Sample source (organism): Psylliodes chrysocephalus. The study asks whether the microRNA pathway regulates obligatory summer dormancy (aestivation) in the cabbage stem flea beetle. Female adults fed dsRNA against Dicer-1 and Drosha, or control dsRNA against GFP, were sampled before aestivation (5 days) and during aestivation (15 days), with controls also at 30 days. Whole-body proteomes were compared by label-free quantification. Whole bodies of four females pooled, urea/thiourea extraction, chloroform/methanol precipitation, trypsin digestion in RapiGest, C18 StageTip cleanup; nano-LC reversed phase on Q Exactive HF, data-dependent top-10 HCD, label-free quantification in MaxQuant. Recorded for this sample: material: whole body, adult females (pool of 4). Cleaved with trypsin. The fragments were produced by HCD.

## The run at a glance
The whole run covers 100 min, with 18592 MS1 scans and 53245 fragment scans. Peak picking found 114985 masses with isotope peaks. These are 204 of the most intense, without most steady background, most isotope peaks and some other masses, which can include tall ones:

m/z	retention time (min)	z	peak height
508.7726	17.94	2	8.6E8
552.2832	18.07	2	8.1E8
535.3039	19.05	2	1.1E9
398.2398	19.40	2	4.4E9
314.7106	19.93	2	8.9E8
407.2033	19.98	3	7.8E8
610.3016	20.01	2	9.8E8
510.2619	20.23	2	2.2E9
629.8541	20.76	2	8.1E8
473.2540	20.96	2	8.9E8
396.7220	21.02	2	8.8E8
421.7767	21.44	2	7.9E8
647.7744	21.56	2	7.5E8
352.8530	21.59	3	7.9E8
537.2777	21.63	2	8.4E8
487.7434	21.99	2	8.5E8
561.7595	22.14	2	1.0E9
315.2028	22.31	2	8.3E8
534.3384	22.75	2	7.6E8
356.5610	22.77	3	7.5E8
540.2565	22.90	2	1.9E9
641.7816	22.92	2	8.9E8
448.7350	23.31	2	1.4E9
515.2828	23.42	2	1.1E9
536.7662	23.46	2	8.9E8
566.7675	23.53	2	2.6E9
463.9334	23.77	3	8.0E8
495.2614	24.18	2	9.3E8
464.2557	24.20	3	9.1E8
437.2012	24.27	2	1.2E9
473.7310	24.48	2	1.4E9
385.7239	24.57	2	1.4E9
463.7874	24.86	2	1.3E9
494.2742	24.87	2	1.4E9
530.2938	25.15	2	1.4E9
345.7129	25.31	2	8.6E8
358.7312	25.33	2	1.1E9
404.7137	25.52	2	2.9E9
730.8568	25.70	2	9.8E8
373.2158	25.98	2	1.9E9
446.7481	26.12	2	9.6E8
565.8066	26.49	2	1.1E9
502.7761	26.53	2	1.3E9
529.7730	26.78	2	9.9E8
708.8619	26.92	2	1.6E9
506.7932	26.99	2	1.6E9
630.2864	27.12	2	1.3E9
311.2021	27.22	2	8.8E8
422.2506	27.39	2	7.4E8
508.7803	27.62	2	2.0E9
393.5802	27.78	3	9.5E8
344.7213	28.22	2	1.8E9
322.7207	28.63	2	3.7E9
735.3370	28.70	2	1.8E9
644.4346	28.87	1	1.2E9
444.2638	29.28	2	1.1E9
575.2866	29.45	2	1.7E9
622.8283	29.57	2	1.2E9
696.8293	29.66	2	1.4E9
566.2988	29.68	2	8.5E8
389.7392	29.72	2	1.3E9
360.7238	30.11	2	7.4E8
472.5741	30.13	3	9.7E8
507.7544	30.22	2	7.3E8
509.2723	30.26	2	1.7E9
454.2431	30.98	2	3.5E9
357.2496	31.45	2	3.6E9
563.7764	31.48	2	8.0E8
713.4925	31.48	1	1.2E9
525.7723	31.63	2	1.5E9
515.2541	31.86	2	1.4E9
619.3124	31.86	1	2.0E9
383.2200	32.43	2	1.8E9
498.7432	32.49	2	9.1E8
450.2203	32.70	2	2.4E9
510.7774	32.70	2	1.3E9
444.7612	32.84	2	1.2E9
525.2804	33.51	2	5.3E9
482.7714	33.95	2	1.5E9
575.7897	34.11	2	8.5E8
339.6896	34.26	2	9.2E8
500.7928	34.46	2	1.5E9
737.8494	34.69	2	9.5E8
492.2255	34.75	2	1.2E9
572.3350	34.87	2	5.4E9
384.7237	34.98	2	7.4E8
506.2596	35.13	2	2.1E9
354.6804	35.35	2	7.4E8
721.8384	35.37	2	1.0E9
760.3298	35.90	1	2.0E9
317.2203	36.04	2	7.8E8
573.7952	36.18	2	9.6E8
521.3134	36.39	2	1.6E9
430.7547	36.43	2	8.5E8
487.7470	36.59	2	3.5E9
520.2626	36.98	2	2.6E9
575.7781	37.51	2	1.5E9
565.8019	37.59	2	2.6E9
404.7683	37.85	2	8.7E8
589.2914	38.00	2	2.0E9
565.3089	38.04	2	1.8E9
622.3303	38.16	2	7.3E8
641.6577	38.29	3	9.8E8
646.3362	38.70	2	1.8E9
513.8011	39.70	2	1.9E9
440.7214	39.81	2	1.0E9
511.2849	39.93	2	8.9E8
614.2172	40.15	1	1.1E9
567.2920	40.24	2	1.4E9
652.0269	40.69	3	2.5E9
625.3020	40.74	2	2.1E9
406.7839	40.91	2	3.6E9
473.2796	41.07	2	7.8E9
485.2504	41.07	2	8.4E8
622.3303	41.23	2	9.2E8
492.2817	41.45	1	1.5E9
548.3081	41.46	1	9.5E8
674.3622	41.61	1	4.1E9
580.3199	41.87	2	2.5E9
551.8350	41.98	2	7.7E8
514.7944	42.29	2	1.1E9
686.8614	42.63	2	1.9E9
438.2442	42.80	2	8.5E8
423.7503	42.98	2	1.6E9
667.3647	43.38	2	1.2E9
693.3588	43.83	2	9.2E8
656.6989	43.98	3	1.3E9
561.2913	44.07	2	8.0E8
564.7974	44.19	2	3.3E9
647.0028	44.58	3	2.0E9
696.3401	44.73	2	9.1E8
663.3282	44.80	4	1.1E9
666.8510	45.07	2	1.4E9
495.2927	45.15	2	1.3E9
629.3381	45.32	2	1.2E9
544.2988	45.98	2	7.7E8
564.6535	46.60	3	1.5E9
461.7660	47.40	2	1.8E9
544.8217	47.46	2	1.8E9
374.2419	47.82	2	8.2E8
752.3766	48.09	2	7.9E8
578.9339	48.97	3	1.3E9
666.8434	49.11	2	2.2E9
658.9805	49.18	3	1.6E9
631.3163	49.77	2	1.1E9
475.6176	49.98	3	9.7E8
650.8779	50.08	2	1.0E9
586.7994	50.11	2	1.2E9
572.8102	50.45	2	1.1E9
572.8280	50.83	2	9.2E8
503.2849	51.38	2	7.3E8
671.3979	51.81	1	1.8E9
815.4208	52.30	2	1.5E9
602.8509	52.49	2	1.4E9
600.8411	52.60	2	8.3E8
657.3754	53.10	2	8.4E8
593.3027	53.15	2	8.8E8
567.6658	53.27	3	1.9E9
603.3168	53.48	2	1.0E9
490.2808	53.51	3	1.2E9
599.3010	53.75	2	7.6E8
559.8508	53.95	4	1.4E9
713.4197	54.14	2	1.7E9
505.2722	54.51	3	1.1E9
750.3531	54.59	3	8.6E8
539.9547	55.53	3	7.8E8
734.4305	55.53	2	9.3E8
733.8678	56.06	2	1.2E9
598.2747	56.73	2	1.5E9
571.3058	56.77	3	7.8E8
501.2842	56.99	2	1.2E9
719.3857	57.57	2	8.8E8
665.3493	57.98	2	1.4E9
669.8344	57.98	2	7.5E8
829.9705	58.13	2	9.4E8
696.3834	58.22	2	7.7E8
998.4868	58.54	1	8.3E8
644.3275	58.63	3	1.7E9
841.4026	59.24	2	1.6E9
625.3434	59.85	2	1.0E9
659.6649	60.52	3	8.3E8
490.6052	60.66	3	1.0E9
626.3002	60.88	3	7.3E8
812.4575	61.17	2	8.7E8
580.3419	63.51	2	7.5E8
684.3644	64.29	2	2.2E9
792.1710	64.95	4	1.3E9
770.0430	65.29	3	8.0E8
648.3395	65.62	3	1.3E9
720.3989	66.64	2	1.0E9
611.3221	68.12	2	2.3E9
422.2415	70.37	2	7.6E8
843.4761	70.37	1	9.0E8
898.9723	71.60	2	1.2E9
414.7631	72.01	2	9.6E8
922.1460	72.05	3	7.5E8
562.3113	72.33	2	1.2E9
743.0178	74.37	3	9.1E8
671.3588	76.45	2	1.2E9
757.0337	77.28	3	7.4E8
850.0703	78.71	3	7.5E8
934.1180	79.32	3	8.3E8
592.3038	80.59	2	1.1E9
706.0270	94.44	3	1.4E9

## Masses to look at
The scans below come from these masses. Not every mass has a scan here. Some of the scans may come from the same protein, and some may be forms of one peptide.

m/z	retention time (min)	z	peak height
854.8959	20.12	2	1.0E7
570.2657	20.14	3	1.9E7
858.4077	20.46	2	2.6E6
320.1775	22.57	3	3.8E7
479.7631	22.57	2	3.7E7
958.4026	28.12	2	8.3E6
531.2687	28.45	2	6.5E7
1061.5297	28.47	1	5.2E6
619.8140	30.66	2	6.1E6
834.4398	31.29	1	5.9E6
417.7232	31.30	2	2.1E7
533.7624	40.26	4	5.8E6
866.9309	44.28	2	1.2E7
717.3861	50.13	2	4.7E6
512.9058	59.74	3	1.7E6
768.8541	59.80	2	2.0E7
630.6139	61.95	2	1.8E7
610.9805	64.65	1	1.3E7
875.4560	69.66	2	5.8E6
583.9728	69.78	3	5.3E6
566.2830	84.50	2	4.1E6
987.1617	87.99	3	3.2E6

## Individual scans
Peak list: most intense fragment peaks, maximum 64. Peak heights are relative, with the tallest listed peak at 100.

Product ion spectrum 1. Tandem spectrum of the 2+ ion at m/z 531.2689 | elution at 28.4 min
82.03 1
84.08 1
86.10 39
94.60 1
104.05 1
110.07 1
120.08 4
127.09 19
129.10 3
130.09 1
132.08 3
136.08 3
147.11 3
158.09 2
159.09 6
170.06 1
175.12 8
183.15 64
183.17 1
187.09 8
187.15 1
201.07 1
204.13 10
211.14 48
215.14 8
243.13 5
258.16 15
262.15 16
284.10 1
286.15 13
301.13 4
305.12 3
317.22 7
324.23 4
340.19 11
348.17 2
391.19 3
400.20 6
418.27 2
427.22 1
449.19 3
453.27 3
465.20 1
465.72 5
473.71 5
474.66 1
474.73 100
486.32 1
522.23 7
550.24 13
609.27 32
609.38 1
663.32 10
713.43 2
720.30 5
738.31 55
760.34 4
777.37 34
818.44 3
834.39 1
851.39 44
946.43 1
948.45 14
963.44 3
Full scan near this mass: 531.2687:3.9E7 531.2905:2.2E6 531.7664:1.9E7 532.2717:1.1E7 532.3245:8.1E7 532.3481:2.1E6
Shortlist:
- LPLESMESR: 99%
Peak annotations: 474.73: y8^2, 183.15: a2, 738.31: y6, 211.14: b2, 851.39: y7, 86.10: immonium L/I, 609.27: y5, 262.15: y2, 948.45: y8, 340.19: PLE internal, 175.12: y1, 215.14: LE-CO internal, 522.23: y4, 465.72: y8-H2O^2, 720.30: y6-H2O, 243.13: LE internal, 324.23: b3, 391.19: y3, 453.27: b4, 158.09: y1-NH3, 104.05: immonium M, 427.22: PLES internal

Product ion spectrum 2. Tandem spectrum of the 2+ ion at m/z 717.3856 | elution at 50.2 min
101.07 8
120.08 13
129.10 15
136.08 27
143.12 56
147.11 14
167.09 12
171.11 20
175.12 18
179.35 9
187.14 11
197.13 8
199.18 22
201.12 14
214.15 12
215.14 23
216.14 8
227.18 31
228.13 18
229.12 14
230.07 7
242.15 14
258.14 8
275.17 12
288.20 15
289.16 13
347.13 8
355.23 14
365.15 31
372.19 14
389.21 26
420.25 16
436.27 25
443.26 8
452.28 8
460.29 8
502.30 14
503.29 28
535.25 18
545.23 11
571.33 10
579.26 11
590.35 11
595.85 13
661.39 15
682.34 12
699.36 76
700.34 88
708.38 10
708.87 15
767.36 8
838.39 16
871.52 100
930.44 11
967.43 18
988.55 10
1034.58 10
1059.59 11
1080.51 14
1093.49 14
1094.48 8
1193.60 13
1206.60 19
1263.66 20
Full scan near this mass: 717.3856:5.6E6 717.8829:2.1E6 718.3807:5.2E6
Shortlist:
- GIGN[Deamidated]GYPLAAVATTK: 98%
Peak annotations: 871.52: y9, 143.12: a2, 136.08: immonium Y, 436.27: y9^2, 171.11: b2, 1263.66: y13, 228.13: b3, 420.25: y4, 129.10: y1-H2O, 708.87: prec-NH3^2, 661.39: y7, 242.15: AAV internal, 147.11: y1, 355.23: LAAV internal, 590.35: y6, 545.23: b6-H2O, 708.38: prec-H2O^2, 1034.58: y10

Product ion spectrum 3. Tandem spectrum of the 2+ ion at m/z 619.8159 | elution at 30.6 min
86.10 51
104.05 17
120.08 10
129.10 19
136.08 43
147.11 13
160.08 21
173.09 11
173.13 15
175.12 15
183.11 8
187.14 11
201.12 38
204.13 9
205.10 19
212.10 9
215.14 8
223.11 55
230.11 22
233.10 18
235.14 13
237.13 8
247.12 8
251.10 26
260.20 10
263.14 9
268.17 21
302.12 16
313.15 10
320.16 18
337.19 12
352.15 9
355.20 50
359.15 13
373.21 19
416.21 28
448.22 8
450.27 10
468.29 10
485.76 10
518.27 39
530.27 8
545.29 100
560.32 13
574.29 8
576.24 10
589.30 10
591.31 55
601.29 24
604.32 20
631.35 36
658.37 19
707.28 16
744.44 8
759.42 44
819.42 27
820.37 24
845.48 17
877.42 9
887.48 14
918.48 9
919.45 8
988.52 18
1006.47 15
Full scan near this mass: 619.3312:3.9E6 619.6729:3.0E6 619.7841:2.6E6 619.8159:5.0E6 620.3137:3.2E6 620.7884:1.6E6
Shortlist:
- SYTQTIPLC[Carbamidomethyl]R: 99%
Peak annotations: 545.29: y4, 223.11: a2, 86.10: immonium L/I, 759.42: y6, 136.08: immonium Y, 251.10: b2, 658.37: y5, 988.52: y8, 233.10: b2-H2O, 175.12: y1, 887.48: y7, 485.76: y8-H2O^2, 352.15: b3

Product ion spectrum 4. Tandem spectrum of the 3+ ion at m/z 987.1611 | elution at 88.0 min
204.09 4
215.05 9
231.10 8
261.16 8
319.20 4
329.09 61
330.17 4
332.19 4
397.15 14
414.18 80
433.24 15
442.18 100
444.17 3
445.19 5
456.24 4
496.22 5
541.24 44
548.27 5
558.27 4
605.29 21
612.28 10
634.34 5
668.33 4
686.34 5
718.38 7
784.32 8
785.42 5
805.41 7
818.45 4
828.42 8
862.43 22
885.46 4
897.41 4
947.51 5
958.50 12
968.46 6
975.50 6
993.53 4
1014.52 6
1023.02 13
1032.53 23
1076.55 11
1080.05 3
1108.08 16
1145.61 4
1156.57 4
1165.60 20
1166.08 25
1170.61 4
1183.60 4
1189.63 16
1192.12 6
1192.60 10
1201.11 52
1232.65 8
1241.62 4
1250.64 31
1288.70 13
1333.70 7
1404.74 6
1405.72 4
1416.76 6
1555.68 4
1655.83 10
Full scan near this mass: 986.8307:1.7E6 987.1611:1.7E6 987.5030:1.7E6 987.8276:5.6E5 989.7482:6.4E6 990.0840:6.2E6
Shortlist:
- C[Carbamidomethyl]ANIVADGIEFIGGHATSIGLGSIGDTANK picked at isotope +1: 99%
Peak annotations: 442.18: b4-NH3, 329.09: b3-NH3, 1201.11: y25^2, 541.24: b5-NH3, 1250.64: y26^2, 1032.53: y11, 862.43: y9, 605.29: y6, 1165.60: y24^2, 1108.08: y23^2, 433.24: y4, 1023.02: y21^2, 958.50: y20^2, 1655.83: y18, 1192.60: y25-NH3^2, 612.28: b6-NH3, 828.42: y18^2, 261.16: y2, 784.32: b8-NH3, 1232.65: y13, 805.41: y8, 1333.70: y14, 718.38: y7, 1192.12: y25-H2O^2, 1404.74: y15, 975.50: y10, 1014.52: y11-H2O, 548.27: y5, 1241.62: y26-H2O^2, 897.41: b9-NH3, 558.27: b5, 332.19: y3, 1145.61: y12, 1156.57: y24-H2O^2

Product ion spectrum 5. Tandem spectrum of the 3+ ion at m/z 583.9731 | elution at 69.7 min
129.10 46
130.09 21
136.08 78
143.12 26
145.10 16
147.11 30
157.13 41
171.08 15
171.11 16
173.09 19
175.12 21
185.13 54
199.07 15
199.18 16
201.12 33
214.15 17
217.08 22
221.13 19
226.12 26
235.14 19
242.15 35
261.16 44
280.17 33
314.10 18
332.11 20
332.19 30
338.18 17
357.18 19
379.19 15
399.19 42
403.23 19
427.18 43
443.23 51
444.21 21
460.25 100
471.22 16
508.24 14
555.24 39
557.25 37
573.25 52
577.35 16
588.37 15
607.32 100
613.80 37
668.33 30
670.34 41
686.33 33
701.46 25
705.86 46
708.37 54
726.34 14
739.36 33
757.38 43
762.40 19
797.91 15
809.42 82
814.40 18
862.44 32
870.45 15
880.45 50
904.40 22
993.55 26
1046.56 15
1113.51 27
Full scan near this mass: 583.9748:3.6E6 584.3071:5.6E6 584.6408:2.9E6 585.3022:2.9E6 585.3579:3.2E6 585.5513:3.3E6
Shortlist:
- ESDLQIALATTFGAANK: 99%
Peak annotations: 607.32: y6, 460.25: y5, 809.42: y8, 708.37: y7, 185.13: IA internal, 573.25: b5, 443.23: y5-NH3, 880.45: y9, 129.10: y1-H2O, 261.16: y2, 757.38: b7, 427.18: b4-H2O, 157.13: IA-CO internal, 555.24: b5-H2O, 242.15: LQ internal, 739.36: b7-H2O, 686.33: b6, 862.44: y9-H2O, 668.33: b6-H2O, 147.11: y1, 332.19: y3, 993.55: y10, 217.08: b2, 444.21: SDLQ internal, 130.09: y1-NH3, 332.11: b3, 403.23: y4, 173.09: AT internal, 357.18: DLQ internal, 314.10: b3-H2O, 214.15: LQ-CO internal, 145.10: AT-CO internal, 870.45: b8, 199.07: b2-H2O, 1046.56: y11-H2O

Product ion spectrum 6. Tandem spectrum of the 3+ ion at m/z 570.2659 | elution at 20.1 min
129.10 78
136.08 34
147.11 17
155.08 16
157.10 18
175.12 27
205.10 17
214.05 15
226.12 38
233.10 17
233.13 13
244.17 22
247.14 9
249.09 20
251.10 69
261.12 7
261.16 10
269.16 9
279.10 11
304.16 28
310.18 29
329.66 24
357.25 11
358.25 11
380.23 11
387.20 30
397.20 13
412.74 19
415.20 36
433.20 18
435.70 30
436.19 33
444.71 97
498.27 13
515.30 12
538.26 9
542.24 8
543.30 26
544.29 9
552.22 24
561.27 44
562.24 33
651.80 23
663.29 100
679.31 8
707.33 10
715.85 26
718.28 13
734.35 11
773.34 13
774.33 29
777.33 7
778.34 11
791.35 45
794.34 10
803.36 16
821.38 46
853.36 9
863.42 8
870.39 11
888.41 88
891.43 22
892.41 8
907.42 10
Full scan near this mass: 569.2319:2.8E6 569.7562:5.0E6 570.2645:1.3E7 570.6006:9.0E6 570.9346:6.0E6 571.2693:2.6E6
Shortlist:
- DYKPGPYPQTEEER: 99%
Peak annotations: 663.29: y5, 444.71: y7^2, 888.41: y7, 251.10: a2, 821.38: b7, 791.35: y6, 561.27: b5, 226.12: PQ internal, 415.20: y3-H2O, 136.08: immonium Y, 562.24: y4, 436.19: y7-NH3^2, 435.70: y7-H2O^2, 774.33: y6-NH3, 304.16: y2, 175.12: y1, 715.85: y12^2, 329.66: b6^2, 651.80: y11^2, 433.20: y3, 155.08: PG internal, 233.13: PY-CO internal, 773.34: y6-H2O, 870.39: y7-H2O, 380.23: KPGP internal, 279.10: b2, 707.33: y12-NH3^2, 261.12: PY internal

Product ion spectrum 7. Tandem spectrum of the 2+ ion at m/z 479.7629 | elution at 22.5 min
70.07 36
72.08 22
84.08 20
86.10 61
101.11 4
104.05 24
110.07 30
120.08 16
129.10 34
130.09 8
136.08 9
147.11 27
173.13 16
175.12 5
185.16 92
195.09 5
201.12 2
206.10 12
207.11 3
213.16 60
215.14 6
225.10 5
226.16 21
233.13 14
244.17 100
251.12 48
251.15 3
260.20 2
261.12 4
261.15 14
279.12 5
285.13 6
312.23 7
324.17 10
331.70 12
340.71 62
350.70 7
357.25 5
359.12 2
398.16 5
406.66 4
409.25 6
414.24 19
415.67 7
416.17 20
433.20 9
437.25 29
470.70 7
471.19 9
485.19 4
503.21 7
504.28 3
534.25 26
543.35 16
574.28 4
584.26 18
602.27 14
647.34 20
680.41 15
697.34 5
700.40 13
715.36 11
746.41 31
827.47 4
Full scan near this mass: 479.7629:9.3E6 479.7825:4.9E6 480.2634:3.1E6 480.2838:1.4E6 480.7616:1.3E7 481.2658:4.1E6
Shortlist:
- MFHSVIPK: 99%
Peak annotations: 244.17: y2, 340.71: y6^2, 86.10: immonium L/I, 251.12: a2, 70.07: immonium P, 129.10: y1-H2O, 110.07: immonium H, 437.25: HSVI internal, 147.11: y1, 104.05: immonium M, 72.08: immonium V, 226.16: y2-H2O, 84.08: immonium K-NH3, 416.17: b3, 414.24: y7^2, 584.26: b5-H2O, 543.35: y5, 120.08: immonium F, 680.41: y6, 602.27: b5, 331.70: y6-H2O^2, 715.36: b6, 324.17: HSV internal, 130.09: y1-NH3, 503.21: b4, 285.13: FH internal, 398.16: b3-H2O, 225.10: HS internal, 279.12: b2, 357.25: y3, 697.34: b6-H2O, 485.19: b4-H2O, 827.47: y7, 574.28: a5, 101.11: immonium K
Probable second peptide in the scan: VIVITGDNK, 2+, precursor 479.78. Ions: 213.16: b2, 261.15: y2, 312.23: b3, 433.20: y4, 534.25: y5, 647.34: y6, 746.41: y7

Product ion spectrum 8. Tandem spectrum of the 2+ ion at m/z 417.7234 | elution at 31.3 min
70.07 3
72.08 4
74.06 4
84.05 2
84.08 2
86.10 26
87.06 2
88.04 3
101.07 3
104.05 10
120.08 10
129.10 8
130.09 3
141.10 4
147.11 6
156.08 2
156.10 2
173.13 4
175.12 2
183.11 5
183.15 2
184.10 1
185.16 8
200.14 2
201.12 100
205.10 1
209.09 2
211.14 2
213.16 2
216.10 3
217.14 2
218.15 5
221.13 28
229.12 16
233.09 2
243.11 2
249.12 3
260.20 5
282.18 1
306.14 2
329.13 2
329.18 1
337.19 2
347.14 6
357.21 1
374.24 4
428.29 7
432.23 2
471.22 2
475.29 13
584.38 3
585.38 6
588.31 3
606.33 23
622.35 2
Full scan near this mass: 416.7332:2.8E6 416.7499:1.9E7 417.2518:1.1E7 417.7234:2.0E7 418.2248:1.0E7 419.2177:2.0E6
Shortlist:
- DLMTNLK: 85%
Peak annotations: 201.12: a2, 86.10: immonium L/I, 606.33: y5, 229.12: b2, 475.29: y4, 104.05: immonium M, 129.10: y1-H2O, 347.14: MTN internal, 147.11: y1, 260.20: y2, 74.06: immonium T, 374.24: y3, 216.10: TN internal, 88.04: a1, 130.09: y1-NH3, 588.31: y5-H2O, 84.08: immonium K-NH3, 87.06: immonium N, 329.13: MTN-H2O internal, 233.09: MT internal, 357.21: y3-NH3, 329.18: TNL internal

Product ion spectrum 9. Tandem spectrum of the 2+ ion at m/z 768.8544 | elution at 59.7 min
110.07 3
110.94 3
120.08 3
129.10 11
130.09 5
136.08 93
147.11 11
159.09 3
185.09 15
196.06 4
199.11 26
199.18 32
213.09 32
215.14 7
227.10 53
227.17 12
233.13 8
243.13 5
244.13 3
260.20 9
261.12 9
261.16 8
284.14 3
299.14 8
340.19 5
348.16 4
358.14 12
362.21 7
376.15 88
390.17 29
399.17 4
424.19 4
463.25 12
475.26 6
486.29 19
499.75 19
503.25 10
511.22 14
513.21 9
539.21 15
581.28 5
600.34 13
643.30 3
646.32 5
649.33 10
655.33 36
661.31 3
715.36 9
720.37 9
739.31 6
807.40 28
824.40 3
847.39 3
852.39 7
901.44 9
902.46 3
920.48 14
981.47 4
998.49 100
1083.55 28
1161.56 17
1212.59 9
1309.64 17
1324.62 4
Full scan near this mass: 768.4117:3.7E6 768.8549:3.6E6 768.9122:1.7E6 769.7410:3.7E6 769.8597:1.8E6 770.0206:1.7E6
Shortlist:
- DPYYPWDNPELK: 99%
Peak annotations: 998.49: y8, 136.08: immonium Y, 376.15: b3, 227.10: PE internal, 213.09: b2, 199.11: PE-CO internal, 486.29: y4, 499.75: y8^2, 1161.56: y9, 185.09: a2, 539.21: b4, 511.22: a4, 600.34: y5, 358.14: b3-H2O, 147.11: y1, 129.10: y1-H2O, 260.20: y2, 901.44: y7, 715.36: y6, 261.12: PY internal, 513.21: PWDN internal, 233.13: PY-CO internal, 215.14: EL-CO internal, 739.31: PWDNPE internal, 243.13: EL internal, 130.09: y1-NH3, 581.28: y9^2, 340.19: PEL internal, 399.17: PWD internal, 1324.62: y10, 981.47: y8-NH3, 424.19: PYY internal, 348.16: a3, 284.14: PW internal, 159.09: immonium W

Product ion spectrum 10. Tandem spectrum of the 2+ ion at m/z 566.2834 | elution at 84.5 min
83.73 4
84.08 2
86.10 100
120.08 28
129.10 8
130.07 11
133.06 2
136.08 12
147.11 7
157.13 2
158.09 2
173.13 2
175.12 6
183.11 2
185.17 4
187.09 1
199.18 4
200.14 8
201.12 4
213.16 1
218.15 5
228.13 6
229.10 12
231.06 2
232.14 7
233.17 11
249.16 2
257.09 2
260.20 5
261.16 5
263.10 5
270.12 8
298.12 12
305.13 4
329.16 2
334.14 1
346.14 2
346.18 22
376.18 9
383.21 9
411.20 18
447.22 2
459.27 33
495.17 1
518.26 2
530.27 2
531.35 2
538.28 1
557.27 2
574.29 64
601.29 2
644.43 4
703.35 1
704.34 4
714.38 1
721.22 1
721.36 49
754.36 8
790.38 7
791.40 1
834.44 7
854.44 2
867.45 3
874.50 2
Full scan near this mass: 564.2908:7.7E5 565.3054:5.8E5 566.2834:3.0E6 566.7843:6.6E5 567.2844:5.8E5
Shortlist:
- [Gln->pyro-Glu]-QWLFDINGR: 99%
Peak annotations: 86.10: immonium L/I, 574.29: y5, 721.36: y6, 459.27: y4, 120.08: immonium F, 346.18: y3, 411.20: b3, 298.12: b2, 233.17: LF-CO internal, 376.18: LFD internal, 383.21: a3, 270.12: a2, 200.14: IN-CO internal, 834.44: y7, 232.14: y2, 175.12: y1, 228.13: IN internal, 263.10: FD internal, 261.16: LF internal, 704.34: y6-NH3, 557.27: prec-H2O^2, 329.16: y3-NH3, 158.09: y1-NH3, 703.35: y6-H2O

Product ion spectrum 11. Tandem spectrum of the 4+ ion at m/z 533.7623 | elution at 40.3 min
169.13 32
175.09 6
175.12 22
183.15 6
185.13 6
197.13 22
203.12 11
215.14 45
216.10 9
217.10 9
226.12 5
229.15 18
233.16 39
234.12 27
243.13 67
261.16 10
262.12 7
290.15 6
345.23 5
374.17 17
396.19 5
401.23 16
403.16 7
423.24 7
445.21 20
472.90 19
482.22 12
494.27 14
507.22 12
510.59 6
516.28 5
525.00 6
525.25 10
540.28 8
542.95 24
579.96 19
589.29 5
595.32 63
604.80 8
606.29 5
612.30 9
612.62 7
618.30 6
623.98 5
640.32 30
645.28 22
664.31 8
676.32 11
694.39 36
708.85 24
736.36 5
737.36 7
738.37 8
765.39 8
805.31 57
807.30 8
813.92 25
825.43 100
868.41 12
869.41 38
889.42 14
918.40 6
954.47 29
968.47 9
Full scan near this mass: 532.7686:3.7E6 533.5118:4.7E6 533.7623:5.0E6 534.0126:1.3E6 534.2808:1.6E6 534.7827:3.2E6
Shortlist:
- NFNEPLHAEYDLIREDR picked at isotope +1: 98%
Peak annotations: 640.32: y10^2, 234.12: a2, 813.92: y13^2, 542.95: y13^3, 708.85: y11^2, 175.12: y1, 472.90: y11^3, 401.23: y6^2, 540.28: y8^2, 604.80: y9^2, 765.39: y12^2, 262.12: b2, 510.59: y12^3, 290.15: y2, 623.98: y15^3

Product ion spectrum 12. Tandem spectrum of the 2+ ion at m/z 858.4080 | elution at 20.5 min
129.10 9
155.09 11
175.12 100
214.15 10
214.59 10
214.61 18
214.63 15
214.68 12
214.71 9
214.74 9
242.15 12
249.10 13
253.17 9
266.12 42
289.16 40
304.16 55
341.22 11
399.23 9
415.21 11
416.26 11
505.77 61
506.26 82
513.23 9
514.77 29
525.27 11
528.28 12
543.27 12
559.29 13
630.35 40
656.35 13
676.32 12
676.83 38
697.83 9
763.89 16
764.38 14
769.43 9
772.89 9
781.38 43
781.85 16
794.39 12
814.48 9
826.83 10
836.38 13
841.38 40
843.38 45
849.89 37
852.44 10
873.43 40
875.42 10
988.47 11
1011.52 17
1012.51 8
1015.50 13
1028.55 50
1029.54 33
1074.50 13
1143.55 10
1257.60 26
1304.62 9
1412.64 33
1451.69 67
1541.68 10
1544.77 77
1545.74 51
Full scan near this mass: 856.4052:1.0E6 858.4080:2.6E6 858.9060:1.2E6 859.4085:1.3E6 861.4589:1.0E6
Shortlist:
- LREEAEDEITPEER: 70%
Peak annotations: 175.12: y1, 304.16: y2, 843.38: b7, 873.43: y7, 849.89: prec-NH3^2, 1412.64: b12, 528.28: b4, 988.47: y8, 1541.68: b13, 253.17: b2-NH3, 697.83: b12-H2O^2, 513.23: y4-NH3, 399.23: b3
Probable second peptide in the scan: HQGHNQYAVNYMVR, 2+, precursor 858.90. Ions: 266.12: b2, 852.44: y7, 1015.50: y8, 1143.55: y9, 1257.60: y10, 1451.69: y12

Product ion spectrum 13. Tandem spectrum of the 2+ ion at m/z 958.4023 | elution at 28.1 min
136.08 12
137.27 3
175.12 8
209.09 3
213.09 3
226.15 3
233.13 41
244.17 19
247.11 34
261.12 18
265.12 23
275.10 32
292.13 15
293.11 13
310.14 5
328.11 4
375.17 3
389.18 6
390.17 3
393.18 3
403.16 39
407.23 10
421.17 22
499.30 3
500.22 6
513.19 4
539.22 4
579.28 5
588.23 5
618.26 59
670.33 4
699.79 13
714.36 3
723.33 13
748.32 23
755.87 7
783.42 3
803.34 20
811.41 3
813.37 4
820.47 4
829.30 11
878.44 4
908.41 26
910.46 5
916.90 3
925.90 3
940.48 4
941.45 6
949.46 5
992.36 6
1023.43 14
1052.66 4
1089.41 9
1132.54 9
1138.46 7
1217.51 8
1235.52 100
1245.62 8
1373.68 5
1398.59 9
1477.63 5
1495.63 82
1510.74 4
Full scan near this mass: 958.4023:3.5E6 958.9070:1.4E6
Shortlist:
- EYQPYPDDGQGSGDYPK: 99%
Peak annotations: 1235.52: y12, 1495.63: y14, 618.26: y12^2, 233.13: PY-CO internal, 403.16: b3-H2O, 275.10: b2-H2O, 908.41: y9, 265.12: a2, 748.32: y14^2, 421.17: b3, 803.34: y15-H2O^2, 244.17: y2, 261.12: PY internal, 292.13: YQ internal, 1023.43: y10, 723.33: y7, 293.11: b2, 699.79: y13^2, 136.08: immonium Y, 407.23: y3, 1398.59: y13, 1217.51: y12-H2O, 1138.46: y11, 500.22: b4-H2O, 389.18: YQP internal, 579.28: y5, 1477.63: y14-H2O, 588.23: PYPDD internal, 328.11: PDD internal, 513.19: PDDGQ internal, 213.09: PD internal, 393.18: a3, 226.15: y2-H2O

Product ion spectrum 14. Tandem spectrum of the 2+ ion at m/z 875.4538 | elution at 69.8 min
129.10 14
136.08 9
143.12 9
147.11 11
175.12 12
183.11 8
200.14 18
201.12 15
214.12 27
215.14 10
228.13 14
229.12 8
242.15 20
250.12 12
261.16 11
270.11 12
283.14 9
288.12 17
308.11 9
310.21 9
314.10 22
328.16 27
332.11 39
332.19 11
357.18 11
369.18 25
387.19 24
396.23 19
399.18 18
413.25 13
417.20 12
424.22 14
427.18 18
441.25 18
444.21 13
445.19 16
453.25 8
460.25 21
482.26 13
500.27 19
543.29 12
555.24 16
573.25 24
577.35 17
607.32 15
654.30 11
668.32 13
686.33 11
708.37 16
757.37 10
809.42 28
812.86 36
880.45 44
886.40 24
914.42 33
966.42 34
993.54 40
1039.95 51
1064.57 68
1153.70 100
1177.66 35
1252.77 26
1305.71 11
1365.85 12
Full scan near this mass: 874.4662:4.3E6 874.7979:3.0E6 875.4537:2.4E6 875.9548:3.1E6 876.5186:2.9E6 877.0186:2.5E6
The same neutral mass as scan 5, in a different charge state and at about the same time. Shared peaks include scan 5's y2, y3, y5, y6, y7, y8, y9 and y10.
Shortlist:
- ESDLQIALATTFGAANK: 99%
Peak annotations: 1064.57: y11, 880.45: y9, 993.54: y10, 332.11: b3, 1177.66: y12, 809.42: y8, 573.25: b5, 314.10: b3-H2O, 460.25: y5, 427.18: b4-H2O, 708.37: y7, 555.24: b5-H2O, 445.19: b4, 607.32: y6, 129.10: y1-H2O, 444.21: SDLQ internal, 668.32: b6-H2O, 417.20: a4, 261.16: y2, 147.11: y1, 357.18: DLQ internal, 686.33: b6, 1305.71: y13, 332.19: y3, 757.37: b7

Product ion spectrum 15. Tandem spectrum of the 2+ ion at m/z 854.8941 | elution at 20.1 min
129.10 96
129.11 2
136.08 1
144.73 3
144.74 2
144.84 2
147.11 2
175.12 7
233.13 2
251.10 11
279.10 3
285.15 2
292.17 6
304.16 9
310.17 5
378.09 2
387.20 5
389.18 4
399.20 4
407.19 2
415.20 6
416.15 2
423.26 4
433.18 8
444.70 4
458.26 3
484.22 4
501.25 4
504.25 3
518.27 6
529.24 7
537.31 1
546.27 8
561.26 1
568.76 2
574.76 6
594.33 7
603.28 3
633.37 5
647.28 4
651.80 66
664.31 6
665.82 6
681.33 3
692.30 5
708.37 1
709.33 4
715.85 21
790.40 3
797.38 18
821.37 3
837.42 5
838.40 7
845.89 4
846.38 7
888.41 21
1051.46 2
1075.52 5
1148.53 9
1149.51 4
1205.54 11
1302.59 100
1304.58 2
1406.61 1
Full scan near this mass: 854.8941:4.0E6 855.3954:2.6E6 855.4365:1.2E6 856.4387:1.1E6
Same neutral mass as scan 6, at another charge and at about the same time. The peaks in common include scan 6's b5, b7, y1, y2, y7, y7^2, y11^2 and y12^2.
Shortlist:
- DYKPGPYPQTEEER: 99%
Peak annotations: 1302.59: y11, 651.80: y11^2, 715.85: y12^2, 888.41: y7, 797.38: y13^2, 251.10: a2, 1205.54: y10, 304.16: y2, 1148.53: y9, 846.38: prec-NH3^2, 175.12: y1, 574.76: y9^2, 292.17: YK internal, 415.20: y3-H2O, 845.89: prec-H2O^2, 389.18: b3-H2O, 444.70: y7^2, 504.25: b4, 603.28: y10^2, 279.10: b2, 821.37: b7, 407.19: b3, 1051.46: y8, 561.26: b5, 136.08: immonium Y

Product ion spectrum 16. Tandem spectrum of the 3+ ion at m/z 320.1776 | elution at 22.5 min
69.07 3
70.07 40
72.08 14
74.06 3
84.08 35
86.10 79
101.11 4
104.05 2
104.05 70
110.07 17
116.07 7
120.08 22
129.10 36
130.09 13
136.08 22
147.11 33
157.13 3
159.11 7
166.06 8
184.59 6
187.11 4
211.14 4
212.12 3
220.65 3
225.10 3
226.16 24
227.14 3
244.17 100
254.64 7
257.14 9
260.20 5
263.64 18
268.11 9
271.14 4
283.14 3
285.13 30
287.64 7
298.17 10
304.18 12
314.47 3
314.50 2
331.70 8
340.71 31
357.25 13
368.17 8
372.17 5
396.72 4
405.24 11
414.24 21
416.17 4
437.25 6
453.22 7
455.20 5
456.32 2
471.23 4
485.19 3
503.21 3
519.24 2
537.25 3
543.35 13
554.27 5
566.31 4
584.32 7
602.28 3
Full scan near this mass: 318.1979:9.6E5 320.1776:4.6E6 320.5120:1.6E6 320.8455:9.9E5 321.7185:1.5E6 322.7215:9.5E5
The same neutral mass as scan 7, in a different charge state and at about the same time. Recurring here: that scan's b4, b5, y1, y2, y3, y5, y6^2 and y7^2.
Shortlist:
- MFHSVIPK: 99%
Peak annotations: 244.17: y2, 86.10: immonium L/I, 104.05: immonium M, 70.07: immonium P, 129.10: y1-H2O, 84.08: immonium K-NH3, 147.11: y1, 340.71: y6^2, 285.13: FH internal, 226.16: y2-H2O, 120.08: immonium F, 414.24: y7^2, 110.07: immonium H, 72.08: immonium V, 543.35: y5, 130.09: y1-NH3, 357.25: y3, 405.24: y7-H2O^2, 257.14: FH-CO internal, 331.70: y6-H2O^2, 159.11: SV-CO internal, 437.25: HSVI internal, 372.17: FHS internal, 101.11: immonium K, 416.17: b3, 471.23: FHSV internal, 187.11: SV internal, 211.14: IP internal, 225.10: HS internal, 485.19: b4-H2O, 227.14: y2-NH3, 503.21: b4, 74.06: y1^2, 602.28: b5, 314.50: prec-NH3^3, 456.32: y4

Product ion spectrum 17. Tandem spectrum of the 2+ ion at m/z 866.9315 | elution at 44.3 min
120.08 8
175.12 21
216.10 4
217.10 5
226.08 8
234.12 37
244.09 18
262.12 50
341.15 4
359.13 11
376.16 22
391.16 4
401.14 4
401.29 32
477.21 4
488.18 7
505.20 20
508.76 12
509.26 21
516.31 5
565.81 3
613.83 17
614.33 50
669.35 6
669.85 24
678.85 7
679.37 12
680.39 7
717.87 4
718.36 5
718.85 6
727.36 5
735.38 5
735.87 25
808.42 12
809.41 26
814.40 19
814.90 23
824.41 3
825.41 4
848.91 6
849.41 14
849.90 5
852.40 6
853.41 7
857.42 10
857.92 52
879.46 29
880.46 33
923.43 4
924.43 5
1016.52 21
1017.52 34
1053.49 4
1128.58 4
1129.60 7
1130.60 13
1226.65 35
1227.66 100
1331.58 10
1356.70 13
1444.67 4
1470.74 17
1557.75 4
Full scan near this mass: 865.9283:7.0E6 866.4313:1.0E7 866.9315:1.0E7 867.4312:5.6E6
Shortlist:
- NFNEPLHAEYDLIR picked at isotope +2: 99%
Peak annotations: 1227.66: y10 isotope, 614.33: y10^2 isotope, 262.12: b2, 234.12: a2, 1226.65: y10, 1017.52: y8 isotope, 880.46: y7 isotope, 401.29: y3, 879.46: y7, 809.41: y6 isotope, 735.87: y12^2 isotope, 669.85: y11-H2O^2 isotope, 376.16: b3, 509.26: y8^2 isotope, 1016.52: y8, 175.12: y1, 505.20: b4, 244.09: NE internal, 613.83: y10^2, 1130.60: y9 isotope, 508.76: y8^2, 808.42: y6, 679.37: y5, 359.13: b3-NH3, 120.08: immonium F, 226.08: NE-H2O internal, 488.18: b4-NH3, 853.41: b7 isotope, 1129.60: y9, 669.35: y11-H2O^2, 852.40: b7, 516.31: y4, 735.38: y12^2, 924.43: b8 isotope, 477.21: a4, 391.16: FNE internal, 825.41: a7 isotope, 216.10: NE-CO internal, 923.43: b8, 824.41: a7

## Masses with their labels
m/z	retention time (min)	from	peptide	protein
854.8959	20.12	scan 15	DYKPGPYPQTEEER	NADH dehydrogenase [ubiquinone] 1 beta subcomplex subunit 8, mitochondrial (A0A9P0CZ06)
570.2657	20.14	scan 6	DYKPGPYPQTEEER	NADH dehydrogenase [ubiquinone] 1 beta subcomplex subunit 8, mitochondrial (A0A9P0CZ06)
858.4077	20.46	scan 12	LREEAEDEITPEER (uncertain)	Eukaryotic translation initiation factor 3 subunit J (A0A9P0D799), if the peptide is right
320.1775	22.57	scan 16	MFHSVIPK	NADH dehydrogenase [ubiquinone] 1 beta subcomplex subunit 8, mitochondrial (A0A9P0CZ06)
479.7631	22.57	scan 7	MFHSVIPK	NADH dehydrogenase [ubiquinone] 1 beta subcomplex subunit 8, mitochondrial (A0A9P0CZ06)
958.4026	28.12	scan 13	EYQPYPDDGQGSGDYPK	NADH dehydrogenase [ubiquinone] 1 beta subcomplex subunit 8, mitochondrial (A0A9P0CZ06)
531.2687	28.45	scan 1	LPLESMESR	NADH dehydrogenase [ubiquinone] 1 beta subcomplex subunit 8, mitochondrial (A0A9P0CZ06)
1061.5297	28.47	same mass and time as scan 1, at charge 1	LPLESMESR	NADH dehydrogenase [ubiquinone] 1 beta subcomplex subunit 8, mitochondrial (A0A9P0CZ06)
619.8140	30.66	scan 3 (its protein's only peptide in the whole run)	SYTQTIPLC[Carbamidomethyl]R	glutathione transferase (A0A9P0CJN4) (rests on one peptide)
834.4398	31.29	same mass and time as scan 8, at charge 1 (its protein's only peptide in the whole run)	DLMTNLK	Uncharacterized protein (A0A9P0GCK3) (rests on one peptide)
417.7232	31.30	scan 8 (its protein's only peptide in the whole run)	DLMTNLK	Uncharacterized protein (A0A9P0GCK3) (rests on one peptide)
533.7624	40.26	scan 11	NFNEPLHAEYDLIREDR picked at isotope +1	NADH dehydrogenase [ubiquinone] 1 beta subcomplex subunit 8, mitochondrial (A0A9P0CZ06)
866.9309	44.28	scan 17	NFNEPLHAEYDLIR picked at isotope +2	NADH dehydrogenase [ubiquinone] 1 beta subcomplex subunit 8, mitochondrial (A0A9P0CZ06)
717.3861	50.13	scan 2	GIGN[Deamidated]GYPLAAVATTK	Alanine--glyoxylate aminotransferase 2, mitochondrial (A0A9P0CSQ7)
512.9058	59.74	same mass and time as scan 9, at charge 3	DPYYPWDNPELK	NADH dehydrogenase [ubiquinone] 1 beta subcomplex subunit 8, mitochondrial (A0A9P0CZ06)
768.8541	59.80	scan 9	DPYYPWDNPELK	NADH dehydrogenase [ubiquinone] 1 beta subcomplex subunit 8, mitochondrial (A0A9P0CZ06)
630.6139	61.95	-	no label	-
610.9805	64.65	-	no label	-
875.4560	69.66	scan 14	ESDLQIALATTFGAANK	Eukaryotic translation initiation factor 3 subunit J (A0A9P0D799)
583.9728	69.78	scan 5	ESDLQIALATTFGAANK	Eukaryotic translation initiation factor 3 subunit J (A0A9P0D799)
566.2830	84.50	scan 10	[Gln->pyro-Glu]-QWLFDINGR	Alanine--glyoxylate aminotransferase 2, mitochondrial (A0A9P0CSQ7)
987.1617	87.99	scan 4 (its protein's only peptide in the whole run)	C[Carbamidomethyl]ANIVADGIEFIGGHATSIGLGSIGDTANK picked at isotope +1	Uncharacterized protein (A0A9P0GCK3) (rests on one peptide)

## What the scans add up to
- Scans 1, 6, 7, 9, 11, 13, 15, 16 and 17: 7 peptides of NADH dehydrogenase [ubiquinone] 1 beta subcomplex subunit 8, mitochondrial (PSYICH_LOCUS11089, A0A9P0CZ06). These scans cover residues 32-45, 58-95, 97-113 and 150-157 of its 173 residues.
- Scans 2 and 10: 2 peptides of Alanine--glyoxylate aminotransferase 2, mitochondrial (PSYICH_LOCUS6162, A0A9P0CSQ7). These scans cover residues 63-71 and 320-334 of its 476 residues.
- Scans 4 and 8: 2 peptides of Uncharacterized protein (PSYICH_LOCUS7844, A0A9P0GCK3). These scans cover residues 43-49 and 77-106 of its 120 residues.